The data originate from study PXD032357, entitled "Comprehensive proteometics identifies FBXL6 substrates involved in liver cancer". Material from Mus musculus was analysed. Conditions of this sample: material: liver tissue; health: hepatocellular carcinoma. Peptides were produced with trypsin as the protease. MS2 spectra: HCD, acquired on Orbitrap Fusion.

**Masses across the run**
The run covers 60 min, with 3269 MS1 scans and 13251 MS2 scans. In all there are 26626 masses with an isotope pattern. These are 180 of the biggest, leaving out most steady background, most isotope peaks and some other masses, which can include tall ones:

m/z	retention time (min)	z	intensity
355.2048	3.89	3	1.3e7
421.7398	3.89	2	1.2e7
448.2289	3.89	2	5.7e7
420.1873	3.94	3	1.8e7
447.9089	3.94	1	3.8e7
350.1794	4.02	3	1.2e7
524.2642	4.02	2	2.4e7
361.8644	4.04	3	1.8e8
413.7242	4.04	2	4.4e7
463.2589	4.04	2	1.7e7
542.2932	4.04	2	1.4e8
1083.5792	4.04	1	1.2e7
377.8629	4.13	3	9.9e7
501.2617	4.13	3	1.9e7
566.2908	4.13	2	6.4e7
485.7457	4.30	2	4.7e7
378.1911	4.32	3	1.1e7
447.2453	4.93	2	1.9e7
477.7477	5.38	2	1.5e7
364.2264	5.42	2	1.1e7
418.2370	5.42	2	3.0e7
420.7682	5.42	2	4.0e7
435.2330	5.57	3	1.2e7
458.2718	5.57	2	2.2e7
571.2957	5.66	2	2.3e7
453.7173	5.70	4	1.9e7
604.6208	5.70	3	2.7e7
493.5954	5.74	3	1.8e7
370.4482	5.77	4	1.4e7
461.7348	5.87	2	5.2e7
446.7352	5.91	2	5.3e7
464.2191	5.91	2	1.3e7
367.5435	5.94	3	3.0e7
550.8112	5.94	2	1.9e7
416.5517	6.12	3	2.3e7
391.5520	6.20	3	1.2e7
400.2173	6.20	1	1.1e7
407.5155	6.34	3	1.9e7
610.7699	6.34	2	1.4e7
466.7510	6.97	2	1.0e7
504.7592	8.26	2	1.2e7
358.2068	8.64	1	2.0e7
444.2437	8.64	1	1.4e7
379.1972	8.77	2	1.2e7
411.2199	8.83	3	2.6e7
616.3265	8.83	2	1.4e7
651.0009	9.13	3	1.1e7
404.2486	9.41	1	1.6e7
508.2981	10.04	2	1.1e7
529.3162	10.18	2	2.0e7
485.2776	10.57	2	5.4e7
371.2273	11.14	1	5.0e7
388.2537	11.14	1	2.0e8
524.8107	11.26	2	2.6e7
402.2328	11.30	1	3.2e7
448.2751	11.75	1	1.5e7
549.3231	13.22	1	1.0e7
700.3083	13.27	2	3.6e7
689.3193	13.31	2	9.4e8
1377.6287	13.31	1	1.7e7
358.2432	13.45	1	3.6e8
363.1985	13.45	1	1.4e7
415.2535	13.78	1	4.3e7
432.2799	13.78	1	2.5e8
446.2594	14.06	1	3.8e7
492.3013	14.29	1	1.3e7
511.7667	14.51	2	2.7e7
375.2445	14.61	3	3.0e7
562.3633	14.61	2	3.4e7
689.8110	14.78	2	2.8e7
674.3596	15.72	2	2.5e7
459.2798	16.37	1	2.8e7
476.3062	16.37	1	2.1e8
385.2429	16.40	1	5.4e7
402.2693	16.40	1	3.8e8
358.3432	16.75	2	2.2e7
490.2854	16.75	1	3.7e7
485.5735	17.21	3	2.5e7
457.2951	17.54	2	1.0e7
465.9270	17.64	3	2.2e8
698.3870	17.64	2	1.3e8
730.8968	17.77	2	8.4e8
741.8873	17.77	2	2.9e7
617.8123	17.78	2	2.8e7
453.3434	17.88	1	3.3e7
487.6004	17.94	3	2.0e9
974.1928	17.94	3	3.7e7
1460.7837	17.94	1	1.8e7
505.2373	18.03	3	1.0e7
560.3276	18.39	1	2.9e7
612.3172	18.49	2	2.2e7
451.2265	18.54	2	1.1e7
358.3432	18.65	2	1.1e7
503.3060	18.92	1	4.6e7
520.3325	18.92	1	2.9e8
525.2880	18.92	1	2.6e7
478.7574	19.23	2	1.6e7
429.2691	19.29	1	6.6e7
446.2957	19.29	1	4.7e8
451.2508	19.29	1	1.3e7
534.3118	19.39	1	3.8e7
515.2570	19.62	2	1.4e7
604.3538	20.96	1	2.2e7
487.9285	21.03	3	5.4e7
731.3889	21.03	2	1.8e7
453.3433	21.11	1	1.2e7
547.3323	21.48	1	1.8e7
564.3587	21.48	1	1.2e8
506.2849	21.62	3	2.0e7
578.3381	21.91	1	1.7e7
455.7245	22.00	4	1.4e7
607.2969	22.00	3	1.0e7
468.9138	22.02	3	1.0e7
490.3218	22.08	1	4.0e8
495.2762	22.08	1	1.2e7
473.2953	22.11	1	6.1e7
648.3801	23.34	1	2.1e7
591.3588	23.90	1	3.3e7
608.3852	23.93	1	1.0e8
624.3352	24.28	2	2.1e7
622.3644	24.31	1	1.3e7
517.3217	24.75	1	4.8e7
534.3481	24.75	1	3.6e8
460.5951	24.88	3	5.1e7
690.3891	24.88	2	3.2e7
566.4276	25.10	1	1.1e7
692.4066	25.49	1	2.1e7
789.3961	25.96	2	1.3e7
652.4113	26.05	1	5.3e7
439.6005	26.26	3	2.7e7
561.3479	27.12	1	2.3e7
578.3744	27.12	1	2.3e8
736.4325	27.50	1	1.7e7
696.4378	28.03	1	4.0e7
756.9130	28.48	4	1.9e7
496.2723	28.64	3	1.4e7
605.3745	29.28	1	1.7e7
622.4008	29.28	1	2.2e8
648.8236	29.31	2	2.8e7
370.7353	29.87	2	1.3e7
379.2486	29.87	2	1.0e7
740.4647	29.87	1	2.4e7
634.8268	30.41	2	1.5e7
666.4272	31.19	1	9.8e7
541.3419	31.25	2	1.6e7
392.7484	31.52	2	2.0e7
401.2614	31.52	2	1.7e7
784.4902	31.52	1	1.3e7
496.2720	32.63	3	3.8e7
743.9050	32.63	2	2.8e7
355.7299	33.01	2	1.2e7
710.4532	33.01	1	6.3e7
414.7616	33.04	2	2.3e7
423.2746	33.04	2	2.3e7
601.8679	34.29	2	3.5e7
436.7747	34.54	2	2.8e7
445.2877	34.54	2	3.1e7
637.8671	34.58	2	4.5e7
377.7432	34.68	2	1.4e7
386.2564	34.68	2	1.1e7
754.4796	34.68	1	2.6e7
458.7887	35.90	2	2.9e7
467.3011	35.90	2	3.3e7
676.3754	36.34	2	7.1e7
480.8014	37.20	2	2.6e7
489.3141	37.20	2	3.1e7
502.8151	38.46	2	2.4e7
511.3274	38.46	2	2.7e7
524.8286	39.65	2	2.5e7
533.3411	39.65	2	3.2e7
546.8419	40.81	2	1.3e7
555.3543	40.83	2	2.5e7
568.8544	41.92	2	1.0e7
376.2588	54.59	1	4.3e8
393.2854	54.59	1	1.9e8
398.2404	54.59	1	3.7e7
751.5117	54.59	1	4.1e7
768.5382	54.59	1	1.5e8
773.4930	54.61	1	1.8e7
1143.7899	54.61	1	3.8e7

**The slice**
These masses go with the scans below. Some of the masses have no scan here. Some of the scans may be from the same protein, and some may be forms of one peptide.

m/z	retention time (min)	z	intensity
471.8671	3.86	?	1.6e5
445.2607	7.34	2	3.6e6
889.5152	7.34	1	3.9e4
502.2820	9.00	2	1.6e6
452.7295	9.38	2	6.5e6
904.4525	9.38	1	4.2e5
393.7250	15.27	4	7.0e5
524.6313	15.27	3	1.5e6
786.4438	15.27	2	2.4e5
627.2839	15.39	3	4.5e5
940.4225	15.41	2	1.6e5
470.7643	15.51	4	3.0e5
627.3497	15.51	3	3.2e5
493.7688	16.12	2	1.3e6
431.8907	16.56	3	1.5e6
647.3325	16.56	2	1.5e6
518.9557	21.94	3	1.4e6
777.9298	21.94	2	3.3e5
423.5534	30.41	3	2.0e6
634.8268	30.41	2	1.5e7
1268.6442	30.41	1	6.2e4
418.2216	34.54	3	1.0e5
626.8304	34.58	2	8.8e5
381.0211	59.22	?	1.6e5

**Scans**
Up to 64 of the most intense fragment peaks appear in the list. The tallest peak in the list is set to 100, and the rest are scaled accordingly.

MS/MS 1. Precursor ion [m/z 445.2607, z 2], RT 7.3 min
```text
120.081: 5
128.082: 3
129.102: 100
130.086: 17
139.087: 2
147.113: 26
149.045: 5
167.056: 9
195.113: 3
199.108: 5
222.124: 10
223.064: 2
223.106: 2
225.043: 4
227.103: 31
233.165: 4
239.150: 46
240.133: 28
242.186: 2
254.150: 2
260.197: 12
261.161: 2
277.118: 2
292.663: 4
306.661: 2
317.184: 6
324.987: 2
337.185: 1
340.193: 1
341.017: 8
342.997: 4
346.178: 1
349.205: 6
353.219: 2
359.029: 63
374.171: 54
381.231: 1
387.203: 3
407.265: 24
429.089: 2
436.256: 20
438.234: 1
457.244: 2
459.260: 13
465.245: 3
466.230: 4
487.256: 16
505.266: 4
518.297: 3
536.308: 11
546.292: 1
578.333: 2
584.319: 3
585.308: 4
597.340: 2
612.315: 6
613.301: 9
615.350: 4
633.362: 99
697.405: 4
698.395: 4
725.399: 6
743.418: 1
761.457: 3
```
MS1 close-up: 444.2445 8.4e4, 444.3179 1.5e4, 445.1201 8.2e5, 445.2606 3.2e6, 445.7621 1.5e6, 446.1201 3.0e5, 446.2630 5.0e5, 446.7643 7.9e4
Suggested sequence: QKPEFLK (0.99)
Ions assigned:
```text
120.081: 5 <imm F>
128.082: 3 <unknown>
129.102: 100 <y1-H2O>
130.086: 17 <y1-NH3>
139.087: 2 <unknown>
147.113: 26 <y1>
149.045: 5 <unknown>
167.056: 9 <unknown>
195.113: 3 <unknown>
199.108: 5 <PE-CO internal>
222.124: 10 <unknown>
223.064: 2 <unknown>
223.106: 2 <unknown>
225.043: 4 <unknown>
227.103: 31 <PE internal>
233.165: 4 <FL-CO internal>
239.150: 46 <b2-H2O>
240.133: 28 <b2-NH3>
242.186: 2 <y2-H2O>
254.150: 2 <unknown>
260.197: 12 <y2>
261.161: 2 <FL internal>
277.118: 2 <EF internal>
292.663: 4 <unknown>
306.661: 2 <b5-H2O²⁺>
317.184: 6 <y5²⁺>
324.987: 2 <unknown>
337.185: 1 <b3-NH3>
340.193: 1 <unknown>
341.017: 8 <unknown>
342.997: 4 <unknown>
346.178: 1 <unknown>
349.205: 6 <unknown>
353.219: 2 <unknown>
359.029: 63 <unknown>
374.171: 54 <PEF internal>
381.231: 1 <y6²⁺>
387.203: 3 <unknown>
407.265: 24 <y3>
429.089: 2 <unknown>
436.256: 20 <p-H2O²⁺>
438.234: 1 <unknown>
457.244: 2 <unknown>
459.260: 13 <unknown>
465.245: 3 <b4-H2O>
466.230: 4 <b4-NH3>
487.256: 16 <PEFL internal>
505.266: 4 <unknown>
518.297: 3 <y4-H2O>
536.308: 11 <y4>
546.292: 1 <unknown>
578.333: 2 <unknown>
584.319: 3 <unknown>
585.308: 4 <unknown>
597.340: 2 <unknown>
612.315: 6 <b5-H2O>
613.301: 9 <b5-NH3>
615.350: 4 <y5-H2O>
633.362: 99 <y5>
697.405: 4 <unknown>
698.395: 4 <unknown>
725.399: 6 <b6-H2O>
743.418: 1 <unknown>
761.457: 3 <y6>
```

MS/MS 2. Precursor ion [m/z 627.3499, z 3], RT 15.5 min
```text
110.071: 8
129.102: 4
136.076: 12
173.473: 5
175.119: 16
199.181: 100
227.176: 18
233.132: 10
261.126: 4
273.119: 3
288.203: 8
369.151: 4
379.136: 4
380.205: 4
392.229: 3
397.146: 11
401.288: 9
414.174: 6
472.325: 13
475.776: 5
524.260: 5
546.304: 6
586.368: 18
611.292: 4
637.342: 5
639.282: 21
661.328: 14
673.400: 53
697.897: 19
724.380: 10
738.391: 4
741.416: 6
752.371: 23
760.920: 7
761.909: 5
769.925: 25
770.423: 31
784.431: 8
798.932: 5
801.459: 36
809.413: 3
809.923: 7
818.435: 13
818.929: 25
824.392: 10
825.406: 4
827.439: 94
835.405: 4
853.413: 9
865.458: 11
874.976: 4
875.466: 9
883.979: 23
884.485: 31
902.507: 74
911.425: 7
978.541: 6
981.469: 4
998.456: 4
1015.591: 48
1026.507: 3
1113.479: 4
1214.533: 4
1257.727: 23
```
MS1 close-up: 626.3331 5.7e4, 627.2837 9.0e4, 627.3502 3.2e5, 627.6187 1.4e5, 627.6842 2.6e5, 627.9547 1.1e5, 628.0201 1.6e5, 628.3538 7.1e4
Suggested sequence: LIDGSHK(+114.04)ITQSNAILR (0.99)
Ions assigned:
```text
110.071: 8 <imm H>
129.102: 4 <unknown>
136.076: 12 <unknown>
173.473: 5 <unknown>
175.119: 16 <y1>
199.181: 100 <a2>
227.176: 18 <b2>
233.132: 10 <unknown>
261.126: 4 <unknown>
273.119: 3 <SNA internal>
288.203: 8 <y2>
369.151: 4 <unknown>
379.136: 4 <unknown>
380.205: 4 <HK(+114.04) internal>
392.229: 3 <y7-H2O²⁺>
397.146: 11 <DGSH internal>
401.288: 9 <y3>
414.174: 6 <unknown>
472.325: 13 <y4>
475.776: 5 <unknown>
524.260: 5 <GSHK(+114.04) internal>
546.304: 6 <unknown>
586.368: 18 <y5>
611.292: 4 <unknown>
637.342: 5 <unknown>
639.282: 21 <unknown>
661.328: 14 <unknown>
673.400: 53 <y6>
697.897: 19 <y11²⁺>
724.380: 10 <unknown>
738.391: 4 <unknown>
741.416: 6 <y12²⁺>
752.371: 23 <unknown>
760.920: 7 <y13-H2O²⁺>
761.909: 5 <unknown>
769.925: 25 <y13²⁺>
770.423: 31 <y13²⁺ iso1>
784.431: 8 <y7-NH3>
798.932: 5 <unknown>
801.459: 36 <y7>
809.413: 3 <unknown>
809.923: 7 <unknown>
818.435: 13 <y14-H2O²⁺>
818.929: 25 <y14-NH3²⁺>
824.392: 10 <unknown>
825.406: 4 <unknown>
827.439: 94 <y14²⁺>
835.405: 4 <unknown>
853.413: 9 <unknown>
865.458: 11 <b7>
874.976: 4 <y15-H2O²⁺>
875.466: 9 <y15-NH3²⁺>
883.979: 23 <y15²⁺>
884.485: 31 <y15²⁺ iso1>
902.507: 74 <y8>
911.425: 7 <unknown>
978.541: 6 <b8>
981.469: 4 <unknown>
998.456: 4 <unknown>
1015.591: 48 <y9>
1026.507: 3 <unknown>
1113.479: 4 <unknown>
1214.533: 4 <unknown>
1257.727: 23 <y10>
```

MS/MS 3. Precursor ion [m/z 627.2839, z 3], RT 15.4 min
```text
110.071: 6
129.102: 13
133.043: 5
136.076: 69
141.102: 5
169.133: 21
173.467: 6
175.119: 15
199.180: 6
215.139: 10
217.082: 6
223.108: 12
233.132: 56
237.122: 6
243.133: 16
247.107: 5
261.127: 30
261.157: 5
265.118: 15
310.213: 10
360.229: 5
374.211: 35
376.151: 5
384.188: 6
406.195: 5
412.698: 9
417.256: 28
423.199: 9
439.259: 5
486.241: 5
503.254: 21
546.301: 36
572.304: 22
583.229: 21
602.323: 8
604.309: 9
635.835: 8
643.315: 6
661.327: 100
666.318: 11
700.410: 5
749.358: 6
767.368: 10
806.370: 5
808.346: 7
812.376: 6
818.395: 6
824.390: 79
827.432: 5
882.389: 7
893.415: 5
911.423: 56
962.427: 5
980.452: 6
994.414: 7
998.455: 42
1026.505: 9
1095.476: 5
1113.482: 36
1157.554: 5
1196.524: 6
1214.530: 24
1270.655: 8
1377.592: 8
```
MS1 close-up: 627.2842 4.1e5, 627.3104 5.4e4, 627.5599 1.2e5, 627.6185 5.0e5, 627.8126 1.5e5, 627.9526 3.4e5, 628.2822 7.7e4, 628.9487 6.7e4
Suggested sequence: M(+15.99)LLEYTDSSYDEK(+114.04)R (0.99)
Ions assigned:
```text
110.071: 6 <unknown>
129.102: 13 <unknown>
133.043: 5 <unknown>
136.076: 69 <imm Y>
141.102: 5 <unknown>
169.133: 21 <unknown>
173.467: 6 <unknown>
175.119: 15 <y1>
199.180: 6 <unknown>
215.139: 10 <LE-CO internal>
217.082: 6 <TD internal>
223.108: 12 <unknown>
233.132: 56 <a2>
237.122: 6 <YT-CO internal>
243.133: 16 <LE internal>
247.107: 5 <YT-H2O internal>
261.127: 30 <b2>
261.157: 5 <unknown>
265.118: 15 <YT internal>
310.213: 10 <b3-CH4SO>
360.229: 5 <unknown>
374.211: 35 <b3>
376.151: 5 <unknown>
384.188: 6 <unknown>
406.195: 5 <LEY internal>
412.698: 9 <y5²⁺>
417.256: 28 <y2>
423.199: 9 <unknown>
439.259: 5 <b4-CH4SO>
486.241: 5 <unknown>
503.254: 21 <b4>
546.301: 36 <y3>
572.304: 22 <unknown>
583.229: 21 <unknown>
602.323: 8 <b5-CH4SO>
604.309: 9 <unknown>
635.835: 8 <unknown>
643.315: 6 <y4-H2O>
661.327: 100 <y4>
666.318: 11 <b5>
700.410: 5 <unknown>
749.358: 6 <b6-H2O>
767.368: 10 <b6>
806.370: 5 <unknown>
808.346: 7 <unknown>
812.376: 6 <unknown>
818.395: 6 <b7-CH4SO>
824.390: 79 <y5>
827.432: 5 <unknown>
882.389: 7 <b7>
893.415: 5 <y6-H2O>
911.423: 56 <y6>
962.427: 5 <unknown>
980.452: 6 <y7-H2O>
994.414: 7 <unknown>
998.455: 42 <y7>
1026.505: 9 <unknown>
1095.476: 5 <y8-H2O>
1113.482: 36 <y8>
1157.554: 5 <unknown>
1196.524: 6 <y9-H2O>
1214.530: 24 <y9>
1270.655: 8 <unknown>
1377.592: 8 <y10>
```

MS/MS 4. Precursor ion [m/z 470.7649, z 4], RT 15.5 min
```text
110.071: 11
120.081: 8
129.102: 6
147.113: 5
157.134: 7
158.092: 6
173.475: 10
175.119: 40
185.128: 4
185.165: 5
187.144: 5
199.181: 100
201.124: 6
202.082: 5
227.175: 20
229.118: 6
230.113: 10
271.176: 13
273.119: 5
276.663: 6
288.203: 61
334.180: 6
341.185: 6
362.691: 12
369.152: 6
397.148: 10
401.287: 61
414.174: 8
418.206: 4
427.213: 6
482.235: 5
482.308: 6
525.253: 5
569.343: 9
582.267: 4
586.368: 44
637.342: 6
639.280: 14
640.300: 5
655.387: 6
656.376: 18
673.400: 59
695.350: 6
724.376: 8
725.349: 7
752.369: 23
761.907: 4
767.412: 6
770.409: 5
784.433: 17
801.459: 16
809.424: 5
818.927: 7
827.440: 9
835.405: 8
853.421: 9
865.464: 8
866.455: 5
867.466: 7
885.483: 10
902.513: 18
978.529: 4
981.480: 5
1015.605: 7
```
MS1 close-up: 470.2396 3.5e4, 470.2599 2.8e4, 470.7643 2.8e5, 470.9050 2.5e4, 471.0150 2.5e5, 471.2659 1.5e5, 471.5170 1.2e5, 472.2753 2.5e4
The same neutral mass as scan 2, in a different charge state and at about the same time. The peaks in common include that scan's y1, y2, y3, y5, y6, y7, y8 and y14²⁺.
Suggested sequence: LIDGSHK(+114.04)ITQSNAILR (0.99)
Ions assigned:
```text
110.071: 11 <imm H>
120.081: 8 <unknown>
129.102: 6 <unknown>
147.113: 5 <unknown>
157.134: 7 <AI-CO internal>
158.092: 6 <y1-NH3>
173.475: 10 <unknown>
175.119: 40 <y1>
185.128: 4 <AI internal>
185.165: 5 <unknown>
187.144: 5 <unknown>
199.181: 100 <a2>
201.124: 6 <ID-CO internal>
202.082: 5 <SN internal>
227.175: 20 <b2>
229.118: 6 <ID internal>
230.113: 10 <TQ internal>
271.176: 13 <y2-NH3>
273.119: 5 <SNA internal>
276.663: 6 <unknown>
288.203: 61 <y2>
334.180: 6 <unknown>
341.185: 6 <unknown>
362.691: 12 <unknown>
369.152: 6 <unknown>
397.148: 10 <DGSH internal>
401.287: 61 <y3>
414.174: 8 <unknown>
418.206: 4 <unknown>
427.213: 6 <unknown>
482.235: 5 <unknown>
482.308: 6 <unknown>
525.253: 5 <unknown>
569.343: 9 <y5-NH3>
582.267: 4 <unknown>
586.368: 44 <y5>
637.342: 6 <unknown>
639.280: 14 <unknown>
640.300: 5 <unknown>
655.387: 6 <y6-H2O>
656.376: 18 <y6-NH3>
673.400: 59 <y6>
695.350: 6 <unknown>
724.376: 8 <unknown>
725.349: 7 <unknown>
752.369: 23 <unknown>
761.907: 4 <unknown>
767.412: 6 <unknown>
770.409: 5 <unknown>
784.433: 17 <y7-NH3>
801.459: 16 <y7>
809.424: 5 <unknown>
818.927: 7 <y14-NH3²⁺>
827.440: 9 <y14²⁺>
835.405: 8 <unknown>
853.421: 9 <unknown>
865.464: 8 <b7>
866.455: 5 <unknown>
867.466: 7 <unknown>
885.483: 10 <y8-NH3>
902.513: 18 <y8>
978.529: 4 <b8>
981.480: 5 <unknown>
1015.605: 7 <unknown>
```

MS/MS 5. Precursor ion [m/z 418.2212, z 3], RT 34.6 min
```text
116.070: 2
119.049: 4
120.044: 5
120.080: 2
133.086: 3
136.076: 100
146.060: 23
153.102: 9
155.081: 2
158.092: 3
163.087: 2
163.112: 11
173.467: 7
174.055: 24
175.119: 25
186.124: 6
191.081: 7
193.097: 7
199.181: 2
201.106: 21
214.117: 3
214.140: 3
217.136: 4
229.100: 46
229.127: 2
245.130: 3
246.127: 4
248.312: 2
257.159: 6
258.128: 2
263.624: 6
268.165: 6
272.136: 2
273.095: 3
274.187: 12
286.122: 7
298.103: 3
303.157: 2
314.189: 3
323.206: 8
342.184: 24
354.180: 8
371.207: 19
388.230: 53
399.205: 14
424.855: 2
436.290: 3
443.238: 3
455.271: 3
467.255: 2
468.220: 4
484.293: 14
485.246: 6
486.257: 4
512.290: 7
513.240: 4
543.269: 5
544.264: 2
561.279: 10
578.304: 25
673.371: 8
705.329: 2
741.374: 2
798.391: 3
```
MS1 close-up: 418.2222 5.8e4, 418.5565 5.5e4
Suggested sequence: PMILGYW(+3.99)NVR (0.90)
Ions assigned:
```text
116.070: 2 <unknown>
119.049: 4 <unknown>
120.044: 5 <unknown>
120.080: 2 <unknown>
133.086: 3 <unknown>
136.076: 100 <imm Y>
146.060: 23 <unknown>
153.102: 9 <unknown>
155.081: 2 <unknown>
158.092: 3 <y1-NH3>
163.087: 2 <unknown>
163.112: 11 <unknown>
173.467: 7 <unknown>
174.055: 24 <unknown>
175.119: 25 <y1>
186.124: 6 <NV-CO internal>
191.081: 7 <unknown>
193.097: 7 <unknown>
199.181: 2 <unknown>
201.106: 21 <a2>
214.117: 3 <NV internal>
214.140: 3 <unknown>
217.136: 4 <MI-CO internal>
229.100: 46 <b2>
229.127: 2 <unknown>
245.130: 3 <MI internal>
246.127: 4 <unknown>
248.312: 2 <unknown>
257.159: 6 <y2-NH3>
258.128: 2 <unknown>
263.624: 6 <unknown>
268.165: 6 <unknown>
272.136: 2 <unknown>
273.095: 3 <unknown>
274.187: 12 <y2>
286.122: 7 <unknown>
298.103: 3 <unknown>
303.157: 2 <unknown>
314.189: 3 <a3>
323.206: 8 <unknown>
342.184: 24 <b3>
354.180: 8 <unknown>
371.207: 19 <y3-NH3>
388.230: 53 <y3>
399.205: 14 <unknown>
424.855: 2 <unknown>
436.290: 3 <unknown>
443.238: 3 <unknown>
455.271: 3 <b4>
467.255: 2 <unknown>
468.220: 4 <unknown>
484.293: 14 <a5>
485.246: 6 <unknown>
486.257: 4 <unknown>
512.290: 7 <b5>
513.240: 4 <unknown>
543.269: 5 <unknown>
544.264: 2 <unknown>
561.279: 10 <y4-NH3>
578.304: 25 <y4>
673.371: 8 <unknown>
705.329: 2 <unknown>
741.374: 2 <y5>
798.391: 3 <y6>
```

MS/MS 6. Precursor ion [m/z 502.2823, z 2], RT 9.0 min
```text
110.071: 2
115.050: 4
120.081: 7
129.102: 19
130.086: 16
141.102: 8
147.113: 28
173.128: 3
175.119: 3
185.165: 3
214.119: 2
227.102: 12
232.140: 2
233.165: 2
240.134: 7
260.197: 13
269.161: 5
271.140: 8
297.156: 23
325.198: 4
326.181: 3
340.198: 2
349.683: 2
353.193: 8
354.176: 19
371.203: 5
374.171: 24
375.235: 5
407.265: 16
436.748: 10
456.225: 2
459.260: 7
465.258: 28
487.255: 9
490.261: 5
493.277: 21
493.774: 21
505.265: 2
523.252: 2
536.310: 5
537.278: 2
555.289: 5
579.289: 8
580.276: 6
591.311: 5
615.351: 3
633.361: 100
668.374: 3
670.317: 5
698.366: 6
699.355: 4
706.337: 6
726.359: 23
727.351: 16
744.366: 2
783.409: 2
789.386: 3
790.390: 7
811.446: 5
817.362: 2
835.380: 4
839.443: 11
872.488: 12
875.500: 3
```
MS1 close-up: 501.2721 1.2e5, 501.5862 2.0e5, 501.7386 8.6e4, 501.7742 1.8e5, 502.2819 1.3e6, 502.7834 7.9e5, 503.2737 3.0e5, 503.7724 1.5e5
Relative to scan 1, the neutral mass is about 114.04 Da heavier. Recurring here: scan 1's y1, y2, y3, y4 and y5. Moved by the same mass: scan 1's y6 to 875.50.
Suggested sequence: QK(+114.04)PEFLK (0.99)
Ions assigned:
```text
110.071: 2 <unknown>
115.050: 4 <unknown>
120.081: 7 <imm F>
129.102: 19 <y1-H2O>
130.086: 16 <y1-NH3>
141.102: 8 <unknown>
147.113: 28 <y1>
173.128: 3 <unknown>
175.119: 3 <unknown>
185.165: 3 <unknown>
214.119: 2 <unknown>
227.102: 12 <PE internal>
232.140: 2 <unknown>
233.165: 2 <unknown>
240.134: 7 <unknown>
260.197: 13 <y2>
269.161: 5 <unknown>
271.140: 8 <unknown>
297.156: 23 <unknown>
325.198: 4 <unknown>
326.181: 3 <unknown>
340.198: 2 <K(+114.04)P internal>
349.683: 2 <unknown>
353.193: 8 <b2-H2O>
354.176: 19 <b2-NH3>
371.203: 5 <b2>
374.171: 24 <PEF internal>
375.235: 5 <unknown>
407.265: 16 <y3>
436.748: 10 <unknown>
456.225: 2 <unknown>
459.260: 7 <unknown>
465.258: 28 <unknown>
487.255: 9 <PEFL internal>
490.261: 5 <unknown>
493.277: 21 <p-H2O²⁺>
493.774: 21 <p-H2O²⁺ iso1>
505.265: 2 <unknown>
523.252: 2 <unknown>
536.310: 5 <y4>
537.278: 2 <unknown>
555.289: 5 <unknown>
579.289: 8 <b4-H2O>
580.276: 6 <b4-NH3>
591.311: 5 <unknown>
615.351: 3 <y5-H2O>
633.361: 100 <y5>
668.374: 3 <unknown>
670.317: 5 <unknown>
698.366: 6 <unknown>
699.355: 4 <unknown>
706.337: 6 <unknown>
726.359: 23 <b5-H2O>
727.351: 16 <unknown>
744.366: 2 <b5>
783.409: 2 <unknown>
789.386: 3 <unknown>
790.390: 7 <unknown>
811.446: 5 <unknown>
817.362: 2 <unknown>
835.380: 4 <unknown>
839.443: 11 <b6-H2O>
872.488: 12 <unknown>
875.500: 3 <y6>
```

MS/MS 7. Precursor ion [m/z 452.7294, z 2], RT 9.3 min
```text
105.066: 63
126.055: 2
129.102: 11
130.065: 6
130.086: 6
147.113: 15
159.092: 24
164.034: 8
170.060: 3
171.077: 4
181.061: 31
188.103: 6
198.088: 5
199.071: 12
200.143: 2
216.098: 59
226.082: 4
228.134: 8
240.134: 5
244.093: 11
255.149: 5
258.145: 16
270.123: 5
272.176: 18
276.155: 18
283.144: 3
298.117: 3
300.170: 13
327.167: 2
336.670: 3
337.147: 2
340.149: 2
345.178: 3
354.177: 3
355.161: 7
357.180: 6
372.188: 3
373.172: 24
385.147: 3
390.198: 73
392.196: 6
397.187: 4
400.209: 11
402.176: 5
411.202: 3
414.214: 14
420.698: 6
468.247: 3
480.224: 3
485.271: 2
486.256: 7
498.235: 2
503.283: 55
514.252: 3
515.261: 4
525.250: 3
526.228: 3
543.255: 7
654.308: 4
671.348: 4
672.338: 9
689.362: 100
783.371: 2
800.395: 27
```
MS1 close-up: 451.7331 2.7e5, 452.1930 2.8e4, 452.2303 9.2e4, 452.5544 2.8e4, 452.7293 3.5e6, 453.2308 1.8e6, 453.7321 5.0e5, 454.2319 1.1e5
Suggested sequence: SQWLNEK (0.99)
Ions assigned:
```text
105.066: 63 <unknown>
126.055: 2 <unknown>
129.102: 11 <y1-H2O>
130.065: 6 <unknown>
130.086: 6 <y1-NH3>
147.113: 15 <y1>
159.092: 24 <imm W>
164.034: 8 <unknown>
170.060: 3 <unknown>
171.077: 4 <unknown>
181.061: 31 <unknown>
188.103: 6 <a2>
198.088: 5 <b2-H2O>
199.071: 12 <b2-NH3>
200.143: 2 <unknown>
216.098: 59 <b2>
226.082: 4 <NE-H2O internal>
228.134: 8 <LN internal>
240.134: 5 <unknown>
244.093: 11 <NE internal>
255.149: 5 <unknown>
258.145: 16 <y2-H2O>
270.123: 5 <unknown>
272.176: 18 <WL-CO internal>
276.155: 18 <y2>
283.144: 3 <unknown>
298.117: 3 <unknown>
300.170: 13 <WL internal>
327.167: 2 <unknown>
336.670: 3 <y5-NH3²⁺>
337.147: 2 <unknown>
340.149: 2 <unknown>
345.178: 3 <unknown>
354.177: 3 <unknown>
355.161: 7 <unknown>
357.180: 6 <LNE internal>
372.188: 3 <y3-H2O>
373.172: 24 <y3-NH3>
385.147: 3 <b3-NH3>
390.198: 73 <y3>
392.196: 6 <unknown>
397.187: 4 <unknown>
400.209: 11 <y6-H2O²⁺>
402.176: 5 <b3>
411.202: 3 <unknown>
414.214: 14 <WLN internal>
420.698: 6 <unknown>
468.247: 3 <unknown>
480.224: 3 <unknown>
485.271: 2 <y4-H2O>
486.256: 7 <y4-NH3>
498.235: 2 <b4-NH3>
503.283: 55 <y4>
514.252: 3 <unknown>
515.261: 4 <b4>
525.250: 3 <unknown>
526.228: 3 <unknown>
543.255: 7 <WLNE internal>
654.308: 4 <unknown>
671.348: 4 <y5-H2O>
672.338: 9 <y5-NH3>
689.362: 100 <y5>
783.371: 2 <unknown>
800.395: 27 <y6-NH3>
```

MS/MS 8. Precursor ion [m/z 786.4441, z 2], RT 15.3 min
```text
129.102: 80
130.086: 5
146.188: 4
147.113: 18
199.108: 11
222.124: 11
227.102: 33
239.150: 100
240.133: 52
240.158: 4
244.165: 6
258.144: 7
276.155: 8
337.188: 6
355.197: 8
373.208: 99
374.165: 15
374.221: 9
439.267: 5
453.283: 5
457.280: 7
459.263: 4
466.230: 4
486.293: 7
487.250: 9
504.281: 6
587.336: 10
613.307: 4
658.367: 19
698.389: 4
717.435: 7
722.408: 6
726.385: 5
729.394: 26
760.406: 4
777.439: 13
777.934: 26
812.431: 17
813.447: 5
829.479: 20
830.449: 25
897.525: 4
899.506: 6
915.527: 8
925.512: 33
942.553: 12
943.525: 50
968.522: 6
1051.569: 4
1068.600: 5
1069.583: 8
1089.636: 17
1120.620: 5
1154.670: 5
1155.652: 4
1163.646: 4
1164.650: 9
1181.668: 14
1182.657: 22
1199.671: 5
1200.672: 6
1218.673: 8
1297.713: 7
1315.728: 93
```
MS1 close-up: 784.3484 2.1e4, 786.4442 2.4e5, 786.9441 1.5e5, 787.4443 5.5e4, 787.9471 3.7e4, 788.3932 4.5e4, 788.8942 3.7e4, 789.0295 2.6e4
Against scan 1, the neutral mass is about 682.37 Da heavier. The peaks in common include that scan's y1. Moved by the same mass, divided by the ion's charge: scan 1's y2 to 942.55 (y7 here), y3 to 1089.64 (y8 here), y4 to 1218.67 (y9 here), y5 to 1315.73 (y10 here), y5²⁺ to 658.37 (y10²⁺ here).
Suggested sequence: QKPEFLK(+114.04)TIPEK (0.99)
Ions assigned:
```text
129.102: 80 <y1-H2O>
130.086: 5 <y1-NH3>
146.188: 4 <unknown>
147.113: 18 <y1>
199.108: 11 <PE-CO internal>
222.124: 11 <unknown>
227.102: 33 <PE internal>
239.150: 100 <b2-H2O>
240.133: 52 <b2-NH3>
240.158: 4 <unknown>
244.165: 6 <unknown>
258.144: 7 <y2-H2O>
276.155: 8 <y2>
337.188: 6 <b3-NH3>
355.197: 8 <y3-H2O>
373.208: 99 <y3>
374.165: 15 <unknown>
374.221: 9 <unknown>
439.267: 5 <LK(+114.04)T-H2O internal>
453.283: 5 <unknown>
457.280: 7 <LK(+114.04)T internal>
459.263: 4 <unknown>
466.230: 4 <b4-NH3>
486.293: 7 <y4>
487.250: 9 <unknown>
504.281: 6 <unknown>
587.336: 10 <y5>
613.307: 4 <unknown>
658.367: 19 <y10²⁺>
698.389: 4 <unknown>
717.435: 7 <unknown>
722.408: 6 <y11²⁺>
726.385: 5 <b6-NH3>
729.394: 26 <PEFLK(+114.04) internal>
760.406: 4 <unknown>
777.439: 13 <p-H2O²⁺>
777.934: 26 <p-NH3²⁺>
812.431: 17 <unknown>
813.447: 5 <unknown>
829.479: 20 <y6>
830.449: 25 <unknown>
897.525: 4 <unknown>
899.506: 6 <unknown>
915.527: 8 <unknown>
925.512: 33 <unknown>
942.553: 12 <y7>
943.525: 50 <unknown>
968.522: 6 <b7-NH3>
1051.569: 4 <unknown>
1068.600: 5 <unknown>
1069.583: 8 <unknown>
1089.636: 17 <y8>
1120.620: 5 <unknown>
1154.670: 5 <unknown>
1155.652: 4 <unknown>
1163.646: 4 <unknown>
1164.650: 9 <unknown>
1181.668: 14 <b9-H2O>
1182.657: 22 <b9-NH3>
1199.671: 5 <b9>
1200.672: 6 <y9-H2O>
1218.673: 8 <y9>
1297.713: 7 <y10-H2O>
1315.728: 93 <y10>
```

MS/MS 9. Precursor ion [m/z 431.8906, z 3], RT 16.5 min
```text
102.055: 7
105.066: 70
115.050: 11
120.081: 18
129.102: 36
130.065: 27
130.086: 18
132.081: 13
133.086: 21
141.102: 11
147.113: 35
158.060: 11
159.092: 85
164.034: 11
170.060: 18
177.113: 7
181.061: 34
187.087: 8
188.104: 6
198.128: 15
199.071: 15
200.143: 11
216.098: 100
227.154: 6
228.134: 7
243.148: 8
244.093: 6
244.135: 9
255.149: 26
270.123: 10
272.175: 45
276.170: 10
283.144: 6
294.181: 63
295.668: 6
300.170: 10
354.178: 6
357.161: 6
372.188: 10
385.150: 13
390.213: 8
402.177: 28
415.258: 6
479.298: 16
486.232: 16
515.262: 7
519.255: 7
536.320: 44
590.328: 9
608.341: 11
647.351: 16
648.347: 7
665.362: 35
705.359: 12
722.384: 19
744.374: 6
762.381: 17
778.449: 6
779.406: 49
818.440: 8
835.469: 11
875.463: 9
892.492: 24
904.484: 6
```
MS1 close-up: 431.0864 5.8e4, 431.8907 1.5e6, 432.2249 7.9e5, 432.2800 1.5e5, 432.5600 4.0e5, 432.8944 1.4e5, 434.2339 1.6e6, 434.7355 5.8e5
Compared with scan 7, the neutral mass is about 389.21 Da heavier. The peaks in common include scan 7's b2, b3, b4 and y1. Moved by the same mass: scan 7's y2 to 665.36 (y4 here), y3 to 779.41 (y5 here), y4 to 892.49 (y6 here).
Suggested sequence: SQWLNEK(+114.04)FK (0.99)
Ions assigned:
```text
102.055: 7 <imm E>
105.066: 70 <unknown>
115.050: 11 <unknown>
120.081: 18 <imm F>
129.102: 36 <y1-H2O>
130.065: 27 <unknown>
130.086: 18 <y1-NH3>
132.081: 13 <unknown>
133.086: 21 <unknown>
141.102: 11 <unknown>
147.113: 35 <y1>
158.060: 11 <unknown>
159.092: 85 <imm W>
164.034: 11 <unknown>
170.060: 18 <unknown>
177.113: 7 <unknown>
181.061: 34 <unknown>
187.087: 8 <unknown>
188.104: 6 <a2>
198.128: 15 <unknown>
199.071: 15 <b2-NH3>
200.143: 11 <unknown>
216.098: 100 <b2>
227.154: 6 <unknown>
228.134: 7 <LN internal>
243.148: 8 <unknown>
244.093: 6 <NE internal>
244.135: 9 <unknown>
255.149: 26 <unknown>
270.123: 10 <unknown>
272.175: 45 <WL-CO internal>
276.170: 10 <y2-H2O>
283.144: 6 <unknown>
294.181: 63 <y2>
295.668: 6 <unknown>
300.170: 10 <WL internal>
354.178: 6 <EK(+114.04)-H2O internal>
357.161: 6 <unknown>
372.188: 10 <EK(+114.04) internal>
385.150: 13 <b3-NH3>
390.213: 8 <K(+114.04)F internal>
402.177: 28 <b3>
415.258: 6 <unknown>
479.298: 16 <unknown>
486.232: 16 <NEK(+114.04) internal>
515.262: 7 <b4>
519.255: 7 <EK(+114.04)F internal>
536.320: 44 <y3>
590.328: 9 <unknown>
608.341: 11 <unknown>
647.351: 16 <y4-H2O>
648.347: 7 <unknown>
665.362: 35 <y4>
705.359: 12 <unknown>
722.384: 19 <unknown>
744.374: 6 <unknown>
762.381: 17 <y5-NH3>
778.449: 6 <unknown>
779.406: 49 <y5>
818.440: 8 <unknown>
835.469: 11 <unknown>
875.463: 9 <y6-NH3>
892.492: 24 <y6>
904.484: 6 <unknown>
```

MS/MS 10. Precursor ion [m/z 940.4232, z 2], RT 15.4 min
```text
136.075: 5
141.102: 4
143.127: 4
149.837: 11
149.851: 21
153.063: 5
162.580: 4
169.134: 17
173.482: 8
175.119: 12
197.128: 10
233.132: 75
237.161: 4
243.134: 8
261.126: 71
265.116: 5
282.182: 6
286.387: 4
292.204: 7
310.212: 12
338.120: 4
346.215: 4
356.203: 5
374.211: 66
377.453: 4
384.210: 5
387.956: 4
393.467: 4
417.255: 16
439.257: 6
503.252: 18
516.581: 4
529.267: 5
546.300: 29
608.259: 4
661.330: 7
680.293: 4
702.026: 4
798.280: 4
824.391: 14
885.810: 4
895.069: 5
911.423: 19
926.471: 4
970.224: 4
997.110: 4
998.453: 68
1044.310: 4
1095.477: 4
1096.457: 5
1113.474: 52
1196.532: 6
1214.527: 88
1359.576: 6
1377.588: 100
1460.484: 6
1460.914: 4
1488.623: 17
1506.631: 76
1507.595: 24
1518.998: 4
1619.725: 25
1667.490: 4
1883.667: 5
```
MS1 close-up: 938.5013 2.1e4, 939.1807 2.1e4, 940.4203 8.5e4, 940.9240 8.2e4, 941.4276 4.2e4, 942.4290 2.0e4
Same neutral mass as scan 3, in a different charge state and at about the same time. Shared peaks include scan 3's y3, y4, y5, y6, y7, y8, y9 and y10.
Suggested sequence: M(+15.99)LLEYTDSSYDEK(+114.04)R (0.99)
Ions assigned:
```text
136.075: 5 <imm Y>
141.102: 4 <unknown>
143.127: 4 <unknown>
149.837: 11 <unknown>
149.851: 21 <unknown>
153.063: 5 <unknown>
162.580: 4 <unknown>
169.134: 17 <unknown>
173.482: 8 <unknown>
175.119: 12 <y1>
197.128: 10 <b2-CH4SO>
233.132: 75 <a2>
237.161: 4 <unknown>
243.134: 8 <LE internal>
261.126: 71 <b2>
265.116: 5 <YT internal>
282.182: 6 <unknown>
286.387: 4 <unknown>
292.204: 7 <unknown>
310.212: 12 <b3-CH4SO>
338.120: 4 <unknown>
346.215: 4 <a3>
356.203: 5 <b3-H2O>
374.211: 66 <b3>
377.453: 4 <unknown>
384.210: 5 <unknown>
387.956: 4 <unknown>
393.467: 4 <unknown>
417.255: 16 <y2>
439.257: 6 <b4-CH4SO>
503.252: 18 <b4>
516.581: 4 <unknown>
529.267: 5 <y3-NH3>
546.300: 29 <y3>
608.259: 4 <unknown>
661.330: 7 <y4>
680.293: 4 <y10-H2O²⁺>
702.026: 4 <unknown>
798.280: 4 <unknown>
824.391: 14 <y5>
885.810: 4 <unknown>
895.069: 5 <unknown>
911.423: 19 <y6>
926.471: 4 <unknown>
970.224: 4 <unknown>
997.110: 4 <unknown>
998.453: 68 <y7>
1044.310: 4 <unknown>
1095.477: 4 <y8-H2O>
1096.457: 5 <y8-NH3>
1113.474: 52 <y8>
1196.532: 6 <y9-H2O>
1214.527: 88 <y9>
1359.576: 6 <y10-H2O>
1377.588: 100 <y10>
1460.484: 6 <unknown>
1460.914: 4 <unknown>
1488.623: 17 <y11-H2O>
1506.631: 76 <y11>
1507.595: 24 <unknown>
1518.998: 4 <unknown>
1619.725: 25 <y12>
1667.490: 4 <unknown>
1883.667: 5 <unknown>
```

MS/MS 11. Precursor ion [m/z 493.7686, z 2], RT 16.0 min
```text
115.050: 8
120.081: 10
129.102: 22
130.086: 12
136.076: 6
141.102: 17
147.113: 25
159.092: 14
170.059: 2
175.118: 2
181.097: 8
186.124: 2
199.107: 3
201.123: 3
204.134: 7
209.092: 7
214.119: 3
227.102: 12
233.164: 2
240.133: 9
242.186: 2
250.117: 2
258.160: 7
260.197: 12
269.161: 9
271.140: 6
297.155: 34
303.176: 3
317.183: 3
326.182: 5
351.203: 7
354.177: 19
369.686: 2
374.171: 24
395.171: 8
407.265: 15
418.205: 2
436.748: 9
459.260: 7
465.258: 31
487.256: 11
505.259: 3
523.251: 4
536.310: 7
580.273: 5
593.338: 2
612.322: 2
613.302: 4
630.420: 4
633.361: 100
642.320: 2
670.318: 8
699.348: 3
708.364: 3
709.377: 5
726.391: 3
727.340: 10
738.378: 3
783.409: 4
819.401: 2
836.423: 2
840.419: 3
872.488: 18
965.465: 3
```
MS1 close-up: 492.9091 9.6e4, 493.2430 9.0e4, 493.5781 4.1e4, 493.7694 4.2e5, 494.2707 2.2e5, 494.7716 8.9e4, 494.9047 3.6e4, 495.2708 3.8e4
Compared with scan 6, the neutral mass is about 17.03 Da lighter. Shared peaks include that scan's y1, y2, y3, y4 and y5. Moved by the same mass: scan 6's b2 to 354.18, b5 to 727.34.
Suggested sequence: (-17.03)-QK(+114.04)PEFLK (0.99)
Ions assigned:
```text
115.050: 8 <unknown>
120.081: 10 <imm F>
129.102: 22 <y1-H2O>
130.086: 12 <y1-NH3>
136.076: 6 <unknown>
141.102: 17 <unknown>
147.113: 25 <y1>
159.092: 14 <unknown>
170.059: 2 <unknown>
175.118: 2 <unknown>
181.097: 8 <unknown>
186.124: 2 <unknown>
199.107: 3 <unknown>
201.123: 3 <unknown>
204.134: 7 <unknown>
209.092: 7 <unknown>
214.119: 3 <unknown>
227.102: 12 <unknown>
233.164: 2 <unknown>
240.133: 9 <unknown>
242.186: 2 <y2-H2O>
250.117: 2 <unknown>
258.160: 7 <unknown>
260.197: 12 <y2>
269.161: 9 <unknown>
271.140: 6 <unknown>
297.155: 34 <unknown>
303.176: 3 <unknown>
317.183: 3 <y5²⁺>
326.182: 5 <a2>
351.203: 7 <unknown>
354.177: 19 <b2>
369.686: 2 <unknown>
374.171: 24 <PEF internal>
395.171: 8 <unknown>
407.265: 15 <y3>
418.205: 2 <unknown>
436.748: 9 <unknown>
459.260: 7 <unknown>
465.258: 31 <unknown>
487.256: 11 <PEFL internal>
505.259: 3 <unknown>
523.251: 4 <unknown>
536.310: 7 <y4>
580.273: 5 <b4>
593.338: 2 <unknown>
612.322: 2 <unknown>
613.302: 4 <unknown>
630.420: 4 <unknown>
633.361: 100 <y5>
642.320: 2 <unknown>
670.318: 8 <unknown>
699.348: 3 <a5>
708.364: 3 <unknown>
709.377: 5 <unknown>
726.391: 3 <unknown>
727.340: 10 <b5>
738.378: 3 <unknown>
783.409: 4 <unknown>
819.401: 2 <unknown>
836.423: 2 <unknown>
840.419: 3 <b6>
872.488: 18 <unknown>
965.465: 3 <unknown>
```

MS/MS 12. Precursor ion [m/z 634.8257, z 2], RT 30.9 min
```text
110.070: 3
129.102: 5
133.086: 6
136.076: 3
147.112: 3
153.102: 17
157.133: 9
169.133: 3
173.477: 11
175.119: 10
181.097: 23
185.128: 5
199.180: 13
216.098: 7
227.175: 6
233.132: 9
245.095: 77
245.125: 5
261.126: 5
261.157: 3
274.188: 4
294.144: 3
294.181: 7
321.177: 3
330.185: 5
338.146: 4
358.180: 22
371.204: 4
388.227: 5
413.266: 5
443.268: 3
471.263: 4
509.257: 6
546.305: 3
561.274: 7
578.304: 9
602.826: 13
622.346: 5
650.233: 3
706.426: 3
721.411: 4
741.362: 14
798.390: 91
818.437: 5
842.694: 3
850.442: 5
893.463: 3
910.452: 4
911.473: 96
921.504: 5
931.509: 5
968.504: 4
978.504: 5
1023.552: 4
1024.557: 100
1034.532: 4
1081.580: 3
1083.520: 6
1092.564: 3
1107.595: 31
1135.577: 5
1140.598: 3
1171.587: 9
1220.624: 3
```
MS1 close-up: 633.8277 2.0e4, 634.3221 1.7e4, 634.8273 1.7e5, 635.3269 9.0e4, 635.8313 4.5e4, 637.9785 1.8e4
Relative to scan 5, the neutral mass is about 16.00 Da heavier. Recurring here: scan 5's y1, y2, y3, y4, y5 and y6. Shifted by that mass: that scan's b2 to 245.10, b3 to 358.18, b4 to 471.26.
Suggested sequence: PM(+15.99)ILGYW(+3.99)NVR (0.90)
Ions assigned:
```text
110.070: 3 <unknown>
129.102: 5 <unknown>
133.086: 6 <unknown>
136.076: 3 <imm Y>
147.112: 3 <unknown>
153.102: 17 <unknown>
157.133: 9 <unknown>
169.133: 3 <unknown>
173.477: 11 <unknown>
175.119: 10 <y1>
181.097: 23 <b2-CH4SO>
185.128: 5 <unknown>
199.180: 13 <IL-CO internal>
216.098: 7 <unknown>
227.175: 6 <IL internal>
233.132: 9 <M(+15.99)I-CO internal>
245.095: 77 <b2>
245.125: 5 <unknown>
261.126: 5 <M(+15.99)I internal>
261.157: 3 <unknown>
274.188: 4 <y2>
294.144: 3 <unknown>
294.181: 7 <b3-CH4SO>
321.177: 3 <unknown>
330.185: 5 <a3>
338.146: 4 <unknown>
358.180: 22 <b3>
371.204: 4 <y3-NH3>
388.227: 5 <y3>
413.266: 5 <unknown>
443.268: 3 <a4>
471.263: 4 <b4>
509.257: 6 <unknown>
546.305: 3 <unknown>
561.274: 7 <y4-NH3>
578.304: 9 <y4>
602.826: 13 <p-CH4SO²⁺>
622.346: 5 <unknown>
650.233: 3 <unknown>
706.426: 3 <unknown>
721.411: 4 <unknown>
741.362: 14 <y5>
798.390: 91 <y6>
818.437: 5 <unknown>
842.694: 3 <unknown>
850.442: 5 <unknown>
893.463: 3 <unknown>
910.452: 4 <unknown>
911.473: 96 <y7>
921.504: 5 <unknown>
931.509: 5 <unknown>
968.504: 4 <unknown>
978.504: 5 <unknown>
1023.552: 4 <unknown>
1024.557: 100 <y8>
1034.532: 4 <unknown>
1081.580: 3 <unknown>
1083.520: 6 <unknown>
1092.564: 3 <unknown>
1107.595: 31 <y9-CH4SO>
1135.577: 5 <unknown>
1140.598: 3 <unknown>
1171.587: 9 <y9>
1220.624: 3 <unknown>
```

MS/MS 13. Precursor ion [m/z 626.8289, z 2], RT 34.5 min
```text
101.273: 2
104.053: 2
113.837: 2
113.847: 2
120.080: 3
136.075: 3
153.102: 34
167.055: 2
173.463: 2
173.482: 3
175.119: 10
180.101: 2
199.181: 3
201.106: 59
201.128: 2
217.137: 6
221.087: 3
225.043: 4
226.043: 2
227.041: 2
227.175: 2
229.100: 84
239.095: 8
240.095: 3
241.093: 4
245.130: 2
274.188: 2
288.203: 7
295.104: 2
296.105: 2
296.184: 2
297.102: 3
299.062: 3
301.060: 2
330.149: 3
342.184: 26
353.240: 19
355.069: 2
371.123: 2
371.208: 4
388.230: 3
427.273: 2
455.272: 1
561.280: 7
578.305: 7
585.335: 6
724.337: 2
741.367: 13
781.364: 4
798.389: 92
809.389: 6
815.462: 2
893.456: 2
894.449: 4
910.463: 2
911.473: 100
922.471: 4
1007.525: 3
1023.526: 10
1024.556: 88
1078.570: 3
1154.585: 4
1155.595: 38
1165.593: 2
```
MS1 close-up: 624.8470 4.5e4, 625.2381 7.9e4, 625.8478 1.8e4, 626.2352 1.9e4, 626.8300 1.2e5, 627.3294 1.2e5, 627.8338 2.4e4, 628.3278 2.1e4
Same neutral mass as scan 5, at another charge and at about the same time. The peaks in common include scan 5's b3, b4, y1, y2, y3, y4, y5 and y6.
Suggested sequence: PMILGYW(+3.99)NVR (0.90)
Ions assigned:
```text
101.273: 2 <unknown>
104.053: 2 <imm M>
113.837: 2 <unknown>
113.847: 2 <unknown>
120.080: 3 <unknown>
136.075: 3 <imm Y>
153.102: 34 <unknown>
167.055: 2 <unknown>
173.463: 2 <unknown>
173.482: 3 <unknown>
175.119: 10 <y1>
180.101: 2 <unknown>
199.181: 3 <IL-CO internal>
201.106: 59 <a2>
201.128: 2 <unknown>
217.137: 6 <MI-CO internal>
221.087: 3 <unknown>
225.043: 4 <unknown>
226.043: 2 <unknown>
227.041: 2 <unknown>
227.175: 2 <IL internal>
229.100: 84 <b2>
239.095: 8 <unknown>
240.095: 3 <unknown>
241.093: 4 <unknown>
245.130: 2 <MI internal>
274.188: 2 <y2>
288.203: 7 <unknown>
295.104: 2 <unknown>
296.105: 2 <unknown>
296.184: 2 <unknown>
297.102: 3 <unknown>
299.062: 3 <unknown>
301.060: 2 <unknown>
330.149: 3 <unknown>
342.184: 26 <b3>
353.240: 19 <unknown>
355.069: 2 <unknown>
371.123: 2 <unknown>
371.208: 4 <y3-NH3>
388.230: 3 <y3>
427.273: 2 <a4>
455.272: 1 <b4>
561.280: 7 <y4-NH3>
578.305: 7 <y4>
585.335: 6 <unknown>
724.337: 2 <y5-NH3>
741.367: 13 <y5>
781.364: 4 <y6-NH3>
798.389: 92 <y6>
809.389: 6 <unknown>
815.462: 2 <unknown>
893.456: 2 <unknown>
894.449: 4 <y7-NH3>
910.463: 2 <unknown>
911.473: 100 <y7>
922.471: 4 <unknown>
1007.525: 3 <y8-NH3>
1023.526: 10 <unknown>
1024.556: 88 <y8>
1078.570: 3 <unknown>
1154.585: 4 <unknown>
1155.595: 38 <y9>
1165.593: 2 <unknown>
```

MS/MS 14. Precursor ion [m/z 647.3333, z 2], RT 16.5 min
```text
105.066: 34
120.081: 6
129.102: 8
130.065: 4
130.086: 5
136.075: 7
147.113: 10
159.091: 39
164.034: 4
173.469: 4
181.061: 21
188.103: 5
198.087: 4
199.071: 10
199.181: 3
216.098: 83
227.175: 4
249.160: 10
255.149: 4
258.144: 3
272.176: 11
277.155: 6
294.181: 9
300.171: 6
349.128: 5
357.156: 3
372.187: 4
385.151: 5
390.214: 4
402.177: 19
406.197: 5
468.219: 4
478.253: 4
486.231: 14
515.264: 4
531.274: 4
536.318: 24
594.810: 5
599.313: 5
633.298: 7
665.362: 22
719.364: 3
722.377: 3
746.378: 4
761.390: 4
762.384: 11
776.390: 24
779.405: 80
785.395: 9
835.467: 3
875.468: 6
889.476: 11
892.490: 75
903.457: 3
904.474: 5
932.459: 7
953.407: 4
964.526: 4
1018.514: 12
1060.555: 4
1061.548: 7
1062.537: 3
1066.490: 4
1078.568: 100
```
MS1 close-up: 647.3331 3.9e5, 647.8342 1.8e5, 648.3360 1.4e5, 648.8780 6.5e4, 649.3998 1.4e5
The same neutral mass as scan 9, in a different charge state and at about the same time. Recurring here: scan 9's b3, b4, y1, y2, y3, y4, y5 and y6.
Suggested sequence: SQWLNEK(+114.04)FK (0.99)
Ions assigned:
```text
105.066: 34 <unknown>
120.081: 6 <imm F>
129.102: 8 <y1-H2O>
130.065: 4 <unknown>
130.086: 5 <y1-NH3>
136.075: 7 <unknown>
147.113: 10 <y1>
159.091: 39 <imm W>
164.034: 4 <unknown>
173.469: 4 <unknown>
181.061: 21 <unknown>
188.103: 5 <a2>
198.087: 4 <b2-H2O>
199.071: 10 <b2-NH3>
199.181: 3 <unknown>
216.098: 83 <b2>
227.175: 4 <unknown>
249.160: 10 <unknown>
255.149: 4 <unknown>
258.144: 3 <unknown>
272.176: 11 <WL-CO internal>
277.155: 6 <y2-NH3>
294.181: 9 <y2>
300.171: 6 <WL internal>
349.128: 5 <unknown>
357.156: 3 <unknown>
372.187: 4 <EK(+114.04) internal>
385.151: 5 <b3-NH3>
390.214: 4 <K(+114.04)F internal>
402.177: 19 <b3>
406.197: 5 <unknown>
468.219: 4 <NEK(+114.04)-H2O internal>
478.253: 4 <unknown>
486.231: 14 <NEK(+114.04) internal>
515.264: 4 <b4>
531.274: 4 <y7-NH3²⁺>
536.318: 24 <y3>
594.810: 5 <y8-H2O²⁺>
599.313: 5 <LNEK(+114.04) internal>
633.298: 7 <NEK(+114.04)F internal>
665.362: 22 <y4>
719.364: 3 <unknown>
722.377: 3 <unknown>
746.378: 4 <unknown>
761.390: 4 <y5-H2O>
762.384: 11 <y5-NH3>
776.390: 24 <unknown>
779.405: 80 <y5>
785.395: 9 <unknown>
835.467: 3 <unknown>
875.468: 6 <y6-NH3>
889.476: 11 <unknown>
892.490: 75 <y6>
903.457: 3 <unknown>
904.474: 5 <unknown>
932.459: 7 <unknown>
953.407: 4 <unknown>
964.526: 4 <unknown>
1018.514: 12 <unknown>
1060.555: 4 <y7-H2O>
1061.548: 7 <y7-NH3>
1062.537: 3 <unknown>
1066.490: 4 <unknown>
1078.568: 100 <y7>
```

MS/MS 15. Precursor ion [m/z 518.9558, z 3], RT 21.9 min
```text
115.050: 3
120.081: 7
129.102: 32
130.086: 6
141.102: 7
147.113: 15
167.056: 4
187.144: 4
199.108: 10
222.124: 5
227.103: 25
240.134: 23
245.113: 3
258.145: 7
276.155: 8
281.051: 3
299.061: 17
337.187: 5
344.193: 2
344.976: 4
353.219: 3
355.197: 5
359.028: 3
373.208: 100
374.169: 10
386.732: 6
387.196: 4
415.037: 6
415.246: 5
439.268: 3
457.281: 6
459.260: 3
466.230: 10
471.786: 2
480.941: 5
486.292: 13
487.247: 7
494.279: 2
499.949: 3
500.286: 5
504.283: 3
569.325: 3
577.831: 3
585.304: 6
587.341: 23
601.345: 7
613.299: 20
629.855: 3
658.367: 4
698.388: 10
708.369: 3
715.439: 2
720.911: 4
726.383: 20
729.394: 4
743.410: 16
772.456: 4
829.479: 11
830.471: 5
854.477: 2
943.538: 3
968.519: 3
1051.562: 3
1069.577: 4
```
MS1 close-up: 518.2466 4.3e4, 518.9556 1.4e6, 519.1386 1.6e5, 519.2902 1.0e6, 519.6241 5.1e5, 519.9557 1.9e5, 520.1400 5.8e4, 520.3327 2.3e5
Relative to scan 8, the neutral mass is about 17.03 Da lighter. Recurring here: scan 8's y1, y2, y3, y4, y5, y6 and y10²⁺.
Suggested sequence: (-17.03)-QKPEFLK(+114.04)TIPEK (0.99)
Ions assigned:
```text
115.050: 3 <unknown>
120.081: 7 <imm F>
129.102: 32 <y1-H2O>
130.086: 6 <y1-NH3>
141.102: 7 <unknown>
147.113: 15 <y1>
167.056: 4 <unknown>
187.144: 4 <unknown>
199.108: 10 <PE-CO internal>
222.124: 5 <b2-H2O>
227.103: 25 <PE internal>
240.134: 23 <b2>
245.113: 3 <unknown>
258.145: 7 <y2-H2O>
276.155: 8 <y2>
281.051: 3 <unknown>
299.061: 17 <unknown>
337.187: 5 <b3>
344.193: 2 <K(+114.04)T internal>
344.976: 4 <unknown>
353.219: 3 <unknown>
355.197: 5 <y3-H2O>
359.028: 3 <unknown>
373.208: 100 <y3>
374.169: 10 <PEF internal>
386.732: 6 <unknown>
387.196: 4 <unknown>
415.037: 6 <unknown>
415.246: 5 <y6²⁺>
439.268: 3 <unknown>
457.281: 6 <unknown>
459.260: 3 <unknown>
466.230: 10 <b4>
471.786: 2 <y7²⁺>
480.941: 5 <unknown>
486.292: 13 <y4>
487.247: 7 <unknown>
494.279: 2 <unknown>
499.949: 3 <unknown>
500.286: 5 <unknown>
504.283: 3 <unknown>
569.325: 3 <y5-H2O>
577.831: 3 <unknown>
585.304: 6 <a5>
587.341: 23 <y5>
601.345: 7 <unknown>
613.299: 20 <b5>
629.855: 3 <unknown>
658.367: 4 <y10²⁺>
698.388: 10 <a6>
708.369: 3 <b6-H2O>
715.439: 2 <unknown>
720.911: 4 <unknown>
726.383: 20 <b6>
729.394: 4 <PEFLK(+114.04) internal>
743.410: 16 <unknown>
772.456: 4 <unknown>
829.479: 11 <y6>
830.471: 5 <unknown>
854.477: 2 <unknown>
943.538: 3 <unknown>
968.519: 3 <b7>
1051.562: 3 <b8-H2O>
1069.577: 4 <b8>
```

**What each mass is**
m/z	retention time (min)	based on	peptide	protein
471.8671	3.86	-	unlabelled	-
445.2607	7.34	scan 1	QKPEFLK	Gstm1 (or a close relative)
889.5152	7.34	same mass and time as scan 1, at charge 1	QKPEFLK	Gstm1 (or a close relative)
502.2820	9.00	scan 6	QK(+114.04)PEFLK	Gstm1 (or a close relative)
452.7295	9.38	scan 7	SQWLNEK	Gstm1 (or a close relative)
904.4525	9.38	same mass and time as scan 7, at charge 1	SQWLNEK	Gstm1 (or a close relative)
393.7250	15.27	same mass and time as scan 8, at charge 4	QKPEFLK(+114.04)TIPEK	Gstm1
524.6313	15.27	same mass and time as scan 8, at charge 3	QKPEFLK(+114.04)TIPEK	Gstm1
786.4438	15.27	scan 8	QKPEFLK(+114.04)TIPEK	Gstm1
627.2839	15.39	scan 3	M(+15.99)LLEYTDSSYDEK(+114.04)R	Gstm1
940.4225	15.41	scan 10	M(+15.99)LLEYTDSSYDEK(+114.04)R	Gstm1
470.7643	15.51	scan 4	LIDGSHK(+114.04)ITQSNAILR	Gstm1 (or a close relative)
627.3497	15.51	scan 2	LIDGSHK(+114.04)ITQSNAILR	Gstm1 (or a close relative)
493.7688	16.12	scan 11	(-17.03)-QK(+114.04)PEFLK	Gstm1 (or a close relative)
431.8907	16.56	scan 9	SQWLNEK(+114.04)FK	Gstm1 (or a close relative)
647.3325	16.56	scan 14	SQWLNEK(+114.04)FK	Gstm1 (or a close relative)
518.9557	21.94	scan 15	(-17.03)-QKPEFLK(+114.04)TIPEK	Gstm1
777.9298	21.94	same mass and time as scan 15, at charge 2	(-17.03)-QKPEFLK(+114.04)TIPEK	Gstm1
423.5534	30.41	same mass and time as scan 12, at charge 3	PM(+15.99)ILGYW(+3.99)NVR	Gstm1
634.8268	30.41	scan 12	PM(+15.99)ILGYW(+3.99)NVR	Gstm1
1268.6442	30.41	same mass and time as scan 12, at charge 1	PM(+15.99)ILGYW(+3.99)NVR	Gstm1
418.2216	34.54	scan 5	PMILGYW(+3.99)NVR	Gstm1
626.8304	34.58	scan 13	PMILGYW(+3.99)NVR	Gstm1
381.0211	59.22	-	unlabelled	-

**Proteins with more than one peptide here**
- Scans 1, 2, 3, 4, 5, 6, 7, 8, 9, 10, 11, 12, 13, 14 and 15: 7 peptides of Glutathione S-transferase Mu 1 (Gstm1, P10649). These scans cover residues 2-11, 19-32, 44-52, 63-78 and 123-134 of its 218 residues. 4 of the peptides could also come from a close relative.